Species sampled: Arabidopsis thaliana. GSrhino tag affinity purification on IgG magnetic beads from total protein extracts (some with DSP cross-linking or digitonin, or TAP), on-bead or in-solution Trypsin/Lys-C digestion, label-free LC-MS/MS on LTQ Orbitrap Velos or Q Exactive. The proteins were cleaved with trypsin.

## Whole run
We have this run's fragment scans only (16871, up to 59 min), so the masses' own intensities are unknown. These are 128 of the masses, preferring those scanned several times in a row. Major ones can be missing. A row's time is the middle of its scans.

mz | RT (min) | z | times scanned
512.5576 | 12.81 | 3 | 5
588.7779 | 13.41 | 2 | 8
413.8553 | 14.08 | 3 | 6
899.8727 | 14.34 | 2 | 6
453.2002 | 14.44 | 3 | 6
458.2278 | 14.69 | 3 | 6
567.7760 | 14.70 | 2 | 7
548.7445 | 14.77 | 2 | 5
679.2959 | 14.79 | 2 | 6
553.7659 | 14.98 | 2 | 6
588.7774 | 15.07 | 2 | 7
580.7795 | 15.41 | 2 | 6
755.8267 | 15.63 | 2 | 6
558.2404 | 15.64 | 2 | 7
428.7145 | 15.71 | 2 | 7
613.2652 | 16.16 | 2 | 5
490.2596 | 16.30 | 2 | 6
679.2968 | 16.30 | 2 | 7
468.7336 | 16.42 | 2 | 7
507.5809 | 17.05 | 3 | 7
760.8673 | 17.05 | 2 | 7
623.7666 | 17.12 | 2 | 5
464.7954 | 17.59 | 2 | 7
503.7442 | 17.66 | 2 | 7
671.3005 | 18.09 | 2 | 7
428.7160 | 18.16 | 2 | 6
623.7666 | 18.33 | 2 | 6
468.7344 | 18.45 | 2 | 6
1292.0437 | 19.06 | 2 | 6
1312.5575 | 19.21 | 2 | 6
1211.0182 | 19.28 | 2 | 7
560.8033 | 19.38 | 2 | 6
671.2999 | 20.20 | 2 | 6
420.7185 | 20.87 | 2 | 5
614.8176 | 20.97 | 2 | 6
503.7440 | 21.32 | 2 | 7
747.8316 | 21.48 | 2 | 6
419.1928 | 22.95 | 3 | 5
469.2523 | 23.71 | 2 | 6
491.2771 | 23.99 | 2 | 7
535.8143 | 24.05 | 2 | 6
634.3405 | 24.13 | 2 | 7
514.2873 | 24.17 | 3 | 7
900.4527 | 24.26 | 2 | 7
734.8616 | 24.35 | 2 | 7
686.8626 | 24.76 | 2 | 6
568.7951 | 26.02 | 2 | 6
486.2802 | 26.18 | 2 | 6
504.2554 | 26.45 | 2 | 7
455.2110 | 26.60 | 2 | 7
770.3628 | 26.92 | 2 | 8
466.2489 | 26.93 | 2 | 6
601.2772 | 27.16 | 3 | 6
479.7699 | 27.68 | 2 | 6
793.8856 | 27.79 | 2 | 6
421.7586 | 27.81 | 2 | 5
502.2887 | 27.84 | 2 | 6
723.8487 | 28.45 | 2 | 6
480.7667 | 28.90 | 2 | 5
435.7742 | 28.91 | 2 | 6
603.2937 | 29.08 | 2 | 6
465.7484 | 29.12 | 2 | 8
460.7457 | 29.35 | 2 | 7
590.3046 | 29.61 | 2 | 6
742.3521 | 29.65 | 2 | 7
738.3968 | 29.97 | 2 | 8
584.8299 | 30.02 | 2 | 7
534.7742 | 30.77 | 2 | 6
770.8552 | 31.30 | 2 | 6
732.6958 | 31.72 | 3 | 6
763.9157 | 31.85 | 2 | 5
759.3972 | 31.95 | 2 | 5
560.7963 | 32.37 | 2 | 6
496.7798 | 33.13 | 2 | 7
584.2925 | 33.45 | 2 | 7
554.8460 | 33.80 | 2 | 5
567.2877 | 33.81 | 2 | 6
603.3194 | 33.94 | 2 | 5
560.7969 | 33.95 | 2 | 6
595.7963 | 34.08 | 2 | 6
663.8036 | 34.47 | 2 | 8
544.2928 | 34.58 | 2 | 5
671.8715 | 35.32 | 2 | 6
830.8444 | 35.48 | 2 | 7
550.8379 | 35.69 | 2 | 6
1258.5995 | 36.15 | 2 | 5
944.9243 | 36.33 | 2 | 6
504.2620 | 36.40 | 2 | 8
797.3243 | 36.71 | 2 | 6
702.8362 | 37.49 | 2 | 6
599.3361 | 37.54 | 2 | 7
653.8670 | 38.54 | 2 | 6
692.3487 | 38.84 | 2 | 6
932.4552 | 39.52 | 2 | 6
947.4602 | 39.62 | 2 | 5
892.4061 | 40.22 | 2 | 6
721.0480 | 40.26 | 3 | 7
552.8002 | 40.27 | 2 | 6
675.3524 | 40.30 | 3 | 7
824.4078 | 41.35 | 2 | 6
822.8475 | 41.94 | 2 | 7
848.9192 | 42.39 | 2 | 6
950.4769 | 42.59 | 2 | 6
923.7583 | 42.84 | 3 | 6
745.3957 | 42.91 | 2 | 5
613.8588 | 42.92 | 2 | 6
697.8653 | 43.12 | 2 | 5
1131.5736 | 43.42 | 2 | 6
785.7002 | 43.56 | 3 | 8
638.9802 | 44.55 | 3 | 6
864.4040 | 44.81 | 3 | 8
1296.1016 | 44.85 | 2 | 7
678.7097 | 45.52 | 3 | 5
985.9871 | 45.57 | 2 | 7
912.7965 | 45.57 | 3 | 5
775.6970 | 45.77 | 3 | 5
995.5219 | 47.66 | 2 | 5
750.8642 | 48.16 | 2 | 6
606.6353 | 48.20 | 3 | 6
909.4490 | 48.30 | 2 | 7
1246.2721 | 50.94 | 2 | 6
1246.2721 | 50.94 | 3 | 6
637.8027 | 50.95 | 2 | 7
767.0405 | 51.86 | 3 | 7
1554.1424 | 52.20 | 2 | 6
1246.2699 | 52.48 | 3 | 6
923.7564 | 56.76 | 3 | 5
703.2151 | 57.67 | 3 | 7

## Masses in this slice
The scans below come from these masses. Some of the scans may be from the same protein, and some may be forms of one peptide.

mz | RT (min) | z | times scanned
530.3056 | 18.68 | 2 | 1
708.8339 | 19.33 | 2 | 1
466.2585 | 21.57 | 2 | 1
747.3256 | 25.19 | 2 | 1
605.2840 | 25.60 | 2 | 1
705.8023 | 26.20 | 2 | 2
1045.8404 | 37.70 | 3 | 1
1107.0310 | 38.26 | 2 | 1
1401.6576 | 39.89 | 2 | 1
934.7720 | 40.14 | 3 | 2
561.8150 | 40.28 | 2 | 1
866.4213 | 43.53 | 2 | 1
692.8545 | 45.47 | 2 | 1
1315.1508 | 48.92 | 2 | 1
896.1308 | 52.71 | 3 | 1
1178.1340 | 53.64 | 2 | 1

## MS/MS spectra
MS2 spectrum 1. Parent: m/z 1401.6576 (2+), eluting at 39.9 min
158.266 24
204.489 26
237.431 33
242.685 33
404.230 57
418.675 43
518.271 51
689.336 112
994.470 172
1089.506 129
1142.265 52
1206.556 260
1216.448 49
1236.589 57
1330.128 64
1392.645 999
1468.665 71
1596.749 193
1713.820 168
Best match: SGPYGQTFRPDNFVFGQSGAGNNWAK
Estimated probability: 0.90
Protein: Tubulin beta-3 chain (TUBB3, Q9ASR0)
Matched peaks: 404.230 [y3], 518.271 [y4], 689.336 [y6], 994.470 [b9], 1089.506 [y11], 1206.556 [b11], 1236.589 [y12], 1392.645 [p-H2O++], 1596.749 [y15], 1713.820 [b15]

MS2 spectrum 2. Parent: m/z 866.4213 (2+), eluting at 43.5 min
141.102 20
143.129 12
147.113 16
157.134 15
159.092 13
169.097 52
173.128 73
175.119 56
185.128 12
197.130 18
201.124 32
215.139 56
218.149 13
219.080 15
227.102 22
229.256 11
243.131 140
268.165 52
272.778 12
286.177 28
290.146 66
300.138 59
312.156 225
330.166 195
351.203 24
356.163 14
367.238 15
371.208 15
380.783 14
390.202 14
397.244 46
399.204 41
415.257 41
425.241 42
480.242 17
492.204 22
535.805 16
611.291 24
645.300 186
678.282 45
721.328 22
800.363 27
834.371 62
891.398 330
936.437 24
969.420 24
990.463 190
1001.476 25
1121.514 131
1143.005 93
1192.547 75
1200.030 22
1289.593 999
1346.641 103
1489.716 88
Best match: LESLPAMVGGVWSDDR
Estimated probability: 0.99
Protein: Importin subunit alpha-2 (IMPA2, F4JL11)
Matched peaks: 141.102 [internal-PA-CO], 159.092 [W immonium], 169.097 [internal-PA], 173.128 [internal-SL-CO], 175.119 [y1], 201.124 [internal-SL], 215.139 [a2], 243.131 [b2], 290.146 [y2], 300.138 [internal-PAM], 312.156 [b3-H2O], 330.166 [b3], 399.204 [internal-PAMV], 425.241 [b4-H2O], 492.204 [y4], 645.300 [y12++], 678.282 [y5], 834.371 [y7], 891.398 [y8], 990.463 [y9], 1121.514 [y10], 1192.547 [y11], 1289.593 [y12], 1489.716 [y14]

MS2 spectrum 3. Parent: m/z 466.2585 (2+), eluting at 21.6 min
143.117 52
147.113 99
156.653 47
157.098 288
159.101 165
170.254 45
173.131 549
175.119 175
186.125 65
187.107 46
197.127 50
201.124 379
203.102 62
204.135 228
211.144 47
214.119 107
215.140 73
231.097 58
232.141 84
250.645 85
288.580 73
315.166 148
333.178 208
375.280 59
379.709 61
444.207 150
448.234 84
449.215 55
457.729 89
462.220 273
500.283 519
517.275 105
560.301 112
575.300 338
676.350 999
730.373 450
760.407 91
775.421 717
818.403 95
Best match: GVVTLEEGK
Estimated probability: 0.99
Protein: Chaperonin 60 subunit beta 2, chloroplastic (CPN60B2, Q9LJE4) (or a close relative)
Matched peaks: 147.113 [y1], 157.098 [b2], 186.125 [y2-H2O], 187.107 [y2-NH3], 197.127 [internal-TL-H2O], 201.124 [internal-VT], 204.135 [y2], 215.140 [internal-TL], 315.166 [y3-H2O], 333.178 [y3], 444.207 [y4-H2O], 462.220 [y4], 575.300 [y5], 676.350 [y6], 775.421 [y7]

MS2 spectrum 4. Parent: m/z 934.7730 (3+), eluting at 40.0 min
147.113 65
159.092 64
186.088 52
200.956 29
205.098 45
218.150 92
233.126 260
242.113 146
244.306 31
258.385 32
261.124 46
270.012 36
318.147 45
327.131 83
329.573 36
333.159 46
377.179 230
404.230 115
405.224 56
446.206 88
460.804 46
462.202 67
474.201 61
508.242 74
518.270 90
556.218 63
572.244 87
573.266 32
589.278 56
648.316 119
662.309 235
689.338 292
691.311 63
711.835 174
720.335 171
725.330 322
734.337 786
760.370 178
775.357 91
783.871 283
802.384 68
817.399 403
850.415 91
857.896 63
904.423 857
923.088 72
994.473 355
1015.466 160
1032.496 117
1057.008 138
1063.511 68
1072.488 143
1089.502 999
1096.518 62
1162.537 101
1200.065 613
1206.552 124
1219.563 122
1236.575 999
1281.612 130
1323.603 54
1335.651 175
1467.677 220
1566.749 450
Same neutral mass as scan 1, at another charge and at about the same time. The peaks in common include scan 1's b9, b11, y3, y4, y6, y11 and y12.
Best match: SGPYGQTFRPDNFVFGQSGAGNNWAK
Estimated probability: 0.99
Protein: Tubulin beta-3 chain (TUBB3, Q9ASR0)
Matched peaks: 147.113 [y1], 159.092 [W immonium], 186.088 [internal-GQ], 205.098 [internal-FG], 218.150 [y2], 242.113 [b3], 261.124 [internal-PY], 318.147 [internal-GPY], 327.131 [internal-PDN], 333.159 [internal-FGQ], 377.179 [internal-QTF], 404.230 [y3], 405.224 [internal-TFR], 446.206 [internal-PYGQ], 462.202 [b5], 474.201 [internal-PDNF], 508.242 [y10-NH3++], 518.270 [y4], 572.244 [b6-H2O], 573.266 [internal-PDNFV], 689.338 [y6], 691.311 [b7], 720.335 [internal-PDNFVF], 725.330 [b13-H2O++], 734.337 [b13++], 760.370 [y7], 775.357 [b14-NH3++], 783.871 [b14++], 817.399 [y8], 904.423 [y9], 994.473 [b9], 1015.466 [y10-NH3], 1032.496 [y10], 1072.488 [y11-NH3], 1089.502 [y11], 1162.537 [y21-NH3++], 1200.065 [b23++], 1206.552 [b11], 1219.563 [y12-NH3], 1236.575 [y12], 1335.651 [y13], 1467.677 [b13], 1566.749 [b14]

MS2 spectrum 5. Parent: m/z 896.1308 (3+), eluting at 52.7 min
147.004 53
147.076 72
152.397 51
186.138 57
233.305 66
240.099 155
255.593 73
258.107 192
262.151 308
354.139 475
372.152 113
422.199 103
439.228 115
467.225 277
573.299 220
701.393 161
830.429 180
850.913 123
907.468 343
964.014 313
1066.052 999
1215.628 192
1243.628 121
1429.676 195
Best match: EQNLAGFLLSLAGELANDEKPVDSR
Estimated probability: 0.99
Protein: Importin subunit beta-1 (KPNB1, Q9FJD4)
Matched peaks: 240.099 [b2-H2O], 258.107 [b2], 262.151 [y2], 354.139 [b3-H2O], 372.152 [b3], 467.225 [b4-H2O], 573.299 [y5], 701.393 [y6], 830.429 [y7], 850.913 [y16++], 907.468 [y17++], 964.014 [y18++], 1066.052 [y20++], 1243.628 [y11], 1429.676 [y13]

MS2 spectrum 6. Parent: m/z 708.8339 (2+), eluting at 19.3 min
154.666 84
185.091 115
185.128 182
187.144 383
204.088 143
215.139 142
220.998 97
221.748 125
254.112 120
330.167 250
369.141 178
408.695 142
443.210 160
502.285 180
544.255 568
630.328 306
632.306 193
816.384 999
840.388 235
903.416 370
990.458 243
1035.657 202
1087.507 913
Best match: TLDPSSPSPSDASR
Estimated probability: 0.90
Protein: T6D22.13 (At1g08050, Q9LN03)
Matched peaks: 185.091 [internal-PS], 187.144 [a2], 215.139 [b2], 330.167 [b3], 408.695 [y8++], 443.210 [y9-H2O++], 544.255 [y11++], 632.306 [y6], 816.384 [y8], 903.416 [y9], 990.458 [y10], 1087.507 [y11]

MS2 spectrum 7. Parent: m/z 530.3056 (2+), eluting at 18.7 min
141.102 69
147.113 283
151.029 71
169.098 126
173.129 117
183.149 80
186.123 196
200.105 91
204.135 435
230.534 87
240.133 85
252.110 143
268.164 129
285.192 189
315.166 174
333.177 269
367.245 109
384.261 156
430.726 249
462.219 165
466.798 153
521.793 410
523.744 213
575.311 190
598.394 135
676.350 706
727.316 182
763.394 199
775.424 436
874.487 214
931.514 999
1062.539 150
Against scan 3, this peptide measures about 128.09 Da heavier. Recurring here: that scan's y1, y2, y3, y4, y5, y6 and y7. Moved by the same mass: scan 3's b2 to 285.192 (b3 here).
Best match: KGVVTLEEGK
Estimated probability: 0.99
Protein: Chaperonin 60 subunit beta 2, chloroplastic (CPN60B2, Q9LJE4) (or a close relative)
Matched peaks: 147.113 [y1], 169.098 [b2-NH3], 186.123 [b2], 204.135 [y2], 268.164 [b3-NH3], 285.192 [b3], 315.166 [y3-H2O], 333.177 [y3], 384.261 [b4], 462.219 [y4], 521.793 [p-NH3++], 575.311 [y5], 598.394 [b6], 676.350 [y6], 775.424 [y7], 874.487 [y8], 931.514 [y9]

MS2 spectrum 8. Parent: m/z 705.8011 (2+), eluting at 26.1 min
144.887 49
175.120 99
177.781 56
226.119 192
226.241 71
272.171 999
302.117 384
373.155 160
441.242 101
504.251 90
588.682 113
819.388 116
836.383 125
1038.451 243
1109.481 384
Best match: [Acetyl]-AGMASDGTQYDPR
Estimated probability: 0.90
Protein: Eukaryotic initiation factor 4A-3 (TIF4A-3, Q9CAI7)
Matched peaks: 175.120 [y1], 272.171 [y2], 302.117 [b3], 373.155 [b4], 836.383 [y7], 1038.451 [y9], 1109.481 [y10]

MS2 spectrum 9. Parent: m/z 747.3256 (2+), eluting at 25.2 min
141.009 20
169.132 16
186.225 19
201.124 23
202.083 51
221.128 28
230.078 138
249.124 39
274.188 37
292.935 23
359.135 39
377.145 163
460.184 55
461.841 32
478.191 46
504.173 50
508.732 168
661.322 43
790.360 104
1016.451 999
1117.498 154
Best match: NDFTPEEEEEVR
Estimated probability: 0.99
Protein: SKP1-like protein 1A (SKP1A, Q39255) (or a close relative)
Matched peaks: 202.083 [a2], 221.128 [internal-FT-CO], 230.078 [b2], 249.124 [internal-FT], 274.188 [y2], 359.135 [b3-H2O], 377.145 [b3], 460.184 [b4-H2O], 478.191 [b4], 508.732 [y8++], 661.322 [y5], 790.360 [y6], 1016.451 [y8], 1117.498 [y9]

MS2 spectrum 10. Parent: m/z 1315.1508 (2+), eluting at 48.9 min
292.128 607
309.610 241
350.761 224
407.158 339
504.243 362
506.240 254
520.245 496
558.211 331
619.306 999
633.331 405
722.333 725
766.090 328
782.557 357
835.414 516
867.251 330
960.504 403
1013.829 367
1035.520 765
Best match: VDYQLIDISEDGFVSLLTDNGSTK
Estimated probability: 0.60
Also possible: something unlisted, probability 0.40
Protein: Eukaryotic translation initiation factor 5A-3 (ELF5A-3, Q9C505), if the peptide is right
Matched peaks: 292.128 [internal-YQ], 407.158 [internal-DYQ], 619.306 [b5], 722.333 [y7], 835.414 [y8], 960.504 [b8], 1035.520 [y10]

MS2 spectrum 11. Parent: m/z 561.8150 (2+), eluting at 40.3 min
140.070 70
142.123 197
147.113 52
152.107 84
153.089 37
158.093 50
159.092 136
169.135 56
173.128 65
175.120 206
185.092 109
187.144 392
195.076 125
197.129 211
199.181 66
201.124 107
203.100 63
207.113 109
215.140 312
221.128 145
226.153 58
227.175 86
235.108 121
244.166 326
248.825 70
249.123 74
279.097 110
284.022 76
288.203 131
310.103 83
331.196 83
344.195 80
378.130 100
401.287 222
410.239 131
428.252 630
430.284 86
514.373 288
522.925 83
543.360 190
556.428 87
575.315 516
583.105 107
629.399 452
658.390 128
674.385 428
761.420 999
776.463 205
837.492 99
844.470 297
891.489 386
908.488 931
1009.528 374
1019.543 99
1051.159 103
Best match: LTFSVFPSPK
Estimated probability: 0.99
Protein: Tubulin beta-3 chain (TUBB3, Q9ASR0) (or a close relative)
Matched peaks: 147.113 [y1], 185.092 [internal-PS], 187.144 [a2], 197.129 [b2-H2O], 207.113 [internal-FS-CO], 215.140 [b2], 221.128 [internal-TF-CO], 226.153 [y2-H2O], 235.108 [internal-FS], 244.166 [y2], 249.123 [internal-TF], 331.196 [y3], 344.195 [b3-H2O], 410.239 [y4-H2O], 428.252 [y4], 575.315 [y5], 674.385 [y6], 761.420 [y7], 908.488 [y8], 1009.528 [y9]

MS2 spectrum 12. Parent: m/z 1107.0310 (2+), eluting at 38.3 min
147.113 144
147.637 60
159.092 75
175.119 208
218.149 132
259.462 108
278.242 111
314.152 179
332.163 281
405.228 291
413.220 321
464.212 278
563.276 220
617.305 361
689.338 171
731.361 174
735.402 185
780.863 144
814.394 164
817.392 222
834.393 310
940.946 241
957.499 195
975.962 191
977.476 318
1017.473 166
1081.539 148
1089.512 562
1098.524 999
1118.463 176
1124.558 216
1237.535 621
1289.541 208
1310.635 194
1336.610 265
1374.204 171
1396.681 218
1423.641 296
Against scan 4, the neutral mass is about 589.25 Da lighter. The peaks in common include that scan's y1, y2, y6, y8 and y11. Shifted by that mass: that scan's b9 to 405.228 (b3 here), b11 to 617.305 (b5 here).
Best match: TFRPDNFVFGQSGAGNNWAK
Estimated probability: 0.90
Protein: Tubulin beta-3 chain (TUBB3, Q9ASR0)
Matched peaks: 147.113 [y1], 159.092 [W immonium], 218.149 [y2], 405.228 [b3], 617.305 [b5], 689.338 [y6], 731.361 [b6], 817.392 [y8], 977.476 [b8], 1089.512 [y11], 1098.524 [p-NH3++], 1124.558 [b9], 1396.681 [b12]

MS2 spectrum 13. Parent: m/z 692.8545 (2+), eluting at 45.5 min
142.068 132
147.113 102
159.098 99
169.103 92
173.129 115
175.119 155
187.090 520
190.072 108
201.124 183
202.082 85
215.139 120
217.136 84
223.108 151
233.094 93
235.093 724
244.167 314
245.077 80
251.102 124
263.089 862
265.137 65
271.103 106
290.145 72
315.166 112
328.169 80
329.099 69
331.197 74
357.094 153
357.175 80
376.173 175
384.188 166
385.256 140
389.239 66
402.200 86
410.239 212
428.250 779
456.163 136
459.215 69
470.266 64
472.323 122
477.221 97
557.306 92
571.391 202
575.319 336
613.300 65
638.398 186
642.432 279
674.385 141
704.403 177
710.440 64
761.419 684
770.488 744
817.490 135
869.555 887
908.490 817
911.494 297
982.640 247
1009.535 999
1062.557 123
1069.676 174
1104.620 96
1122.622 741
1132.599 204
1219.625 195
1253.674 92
Compared with scan 11, the neutral mass is about 262.08 Da heavier. The peaks in common include scan 11's y2, y3, y4, y5, y6, y7, y8 and y9. Shifted by that mass: that scan's b2 to 477.221 (b4 here).
Best match: MMLTFSVFPSPK
Estimated probability: 0.99
Protein: Tubulin beta-3 chain (TUBB3, Q9ASR0) (or a close relative)
Matched peaks: 147.113 [y1], 215.139 [internal-LT], 235.093 [a2], 244.167 [y2], 245.077 [b2-H2O], 263.089 [b2], 331.197 [y3], 376.173 [b3], 410.239 [y4-H2O], 428.250 [y4], 459.215 [b4-H2O], 477.221 [b4], 557.306 [y5-H2O], 575.319 [y5], 674.385 [y6], 761.419 [y7], 908.490 [y8], 1009.535 [y9], 1104.620 [y10-H2O], 1122.622 [y10]

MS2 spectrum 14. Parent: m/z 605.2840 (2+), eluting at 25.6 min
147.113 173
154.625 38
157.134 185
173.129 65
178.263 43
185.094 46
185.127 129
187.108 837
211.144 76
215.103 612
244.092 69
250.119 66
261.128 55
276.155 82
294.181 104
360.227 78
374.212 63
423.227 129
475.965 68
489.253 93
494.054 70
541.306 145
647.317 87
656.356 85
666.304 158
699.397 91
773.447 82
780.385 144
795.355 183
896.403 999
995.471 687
Best match: DVVTENEFEK
Estimated probability: 0.99
Protein: hypothetical protein (AT9943_LOCUS170, A0A7G2DS10)
Matched peaks: 147.113 [y1], 187.108 [a2], 215.103 [b2], 244.092 [internal-EN], 276.155 [y2], 423.227 [y3], 666.304 [y5], 795.355 [y6], 896.403 [y7], 995.471 [y8]

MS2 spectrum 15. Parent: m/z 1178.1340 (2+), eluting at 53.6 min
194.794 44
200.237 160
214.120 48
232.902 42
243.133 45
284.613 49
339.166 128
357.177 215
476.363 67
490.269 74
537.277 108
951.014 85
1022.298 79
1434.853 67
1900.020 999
Best match: ELNVPETDVTELLVSLILDSR
Estimated probability: 0.60
Also possible: something unlisted, probability 0.40
Protein: COP9 signalosome complex subunit 2 (CSN2, Q8W207), if the peptide is right
Matched peaks: 214.120 [internal-NV], 243.133 [b2], 339.166 [b3-H2O], 357.177 [b3], 490.269 [y4], 1900.020 [y17]

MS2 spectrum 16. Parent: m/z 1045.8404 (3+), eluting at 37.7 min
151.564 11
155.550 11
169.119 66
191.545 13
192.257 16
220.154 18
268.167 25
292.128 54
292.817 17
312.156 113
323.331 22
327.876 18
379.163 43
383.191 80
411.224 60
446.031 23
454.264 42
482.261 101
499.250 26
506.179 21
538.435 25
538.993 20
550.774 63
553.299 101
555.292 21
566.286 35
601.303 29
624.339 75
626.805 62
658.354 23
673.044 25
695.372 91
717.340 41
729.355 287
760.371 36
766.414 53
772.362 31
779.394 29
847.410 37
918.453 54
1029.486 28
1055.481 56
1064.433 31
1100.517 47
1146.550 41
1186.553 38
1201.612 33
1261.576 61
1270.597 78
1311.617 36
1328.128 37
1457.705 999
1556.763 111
Best match: APVDVAAAAGNYTSYQVPVDVEASGHYQQK
Estimated probability: 0.99
Protein: hypothetical protein (At1g27090, A0A178W3A8)
Matched peaks: 268.167 [b3], 292.128 [internal-YQ], 312.156 [internal-PVD], 379.163 [internal-NYT], 383.191 [b4], 411.224 [internal-PVDV], 454.264 [a5], 482.261 [b5], 553.299 [b6], 566.286 [y4], 624.339 [b7], 695.372 [b8], 729.355 [y13++], 760.371 [y6], 766.414 [b9], 847.410 [y7], 918.453 [y8], 1029.486 [y9-H2O], 1100.517 [b12], 1146.550 [y10], 1261.576 [y11], 1270.597 [b14-H2O], 1457.705 [y13], 1556.763 [y14]

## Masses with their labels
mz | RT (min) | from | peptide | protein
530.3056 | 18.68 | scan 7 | KGVVTLEEGK | CPN60B2 (or a close relative)
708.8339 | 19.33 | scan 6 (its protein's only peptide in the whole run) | TLDPSSPSPSDASR | T6D22.13 (Q9LN03) (rests on one peptide)
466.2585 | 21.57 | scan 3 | GVVTLEEGK | CPN60B2 (or a close relative)
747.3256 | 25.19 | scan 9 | NDFTPEEEEEVR | SKP1A (or a close relative)
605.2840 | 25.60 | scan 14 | DVVTENEFEK | hypothetical protein (A0A7G2DS10)
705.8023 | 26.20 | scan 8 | [Acetyl]-AGMASDGTQYDPR | TIF4A-3
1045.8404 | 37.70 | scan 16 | APVDVAAAAGNYTSYQVPVDVEASGHYQQK | hypothetical protein (A0A178W3A8)
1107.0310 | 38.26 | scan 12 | TFRPDNFVFGQSGAGNNWAK | TUBB3
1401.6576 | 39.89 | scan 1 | SGPYGQTFRPDNFVFGQSGAGNNWAK | TUBB3
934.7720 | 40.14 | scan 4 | SGPYGQTFRPDNFVFGQSGAGNNWAK | TUBB3
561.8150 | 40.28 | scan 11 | LTFSVFPSPK | TUBB3 (or a close relative)
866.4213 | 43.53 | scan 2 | LESLPAMVGGVWSDDR | IMPA2
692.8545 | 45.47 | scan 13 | MMLTFSVFPSPK | TUBB3 (or a close relative)
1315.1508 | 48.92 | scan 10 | VDYQLIDISEDGFVSLLTDNGSTK (uncertain) | ELF5A-3, if the peptide is right
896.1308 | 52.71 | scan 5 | EQNLAGFLLSLAGELANDEKPVDSR | KPNB1
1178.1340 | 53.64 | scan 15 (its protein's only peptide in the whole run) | ELNVPETDVTELLVSLILDSR (uncertain) | CSN2, if the peptide is right (rests on one peptide)

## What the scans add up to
- Scans 1, 4, 11, 12 and 13: 4 peptides of Tubulin beta-3 chain (TUBB3, Q9ASR0). These scans cover residues 78-103 and 163-174 of its 450 residues. 2 of the peptides could also come from a close relative.
- Scans 3 and 7: 2 peptides of Chaperonin 60 subunit beta 2, chloroplastic (CPN60B2, Q9LJE4). These scans cover residues 222-231 of its 596 residues. Each could also come from a close relative.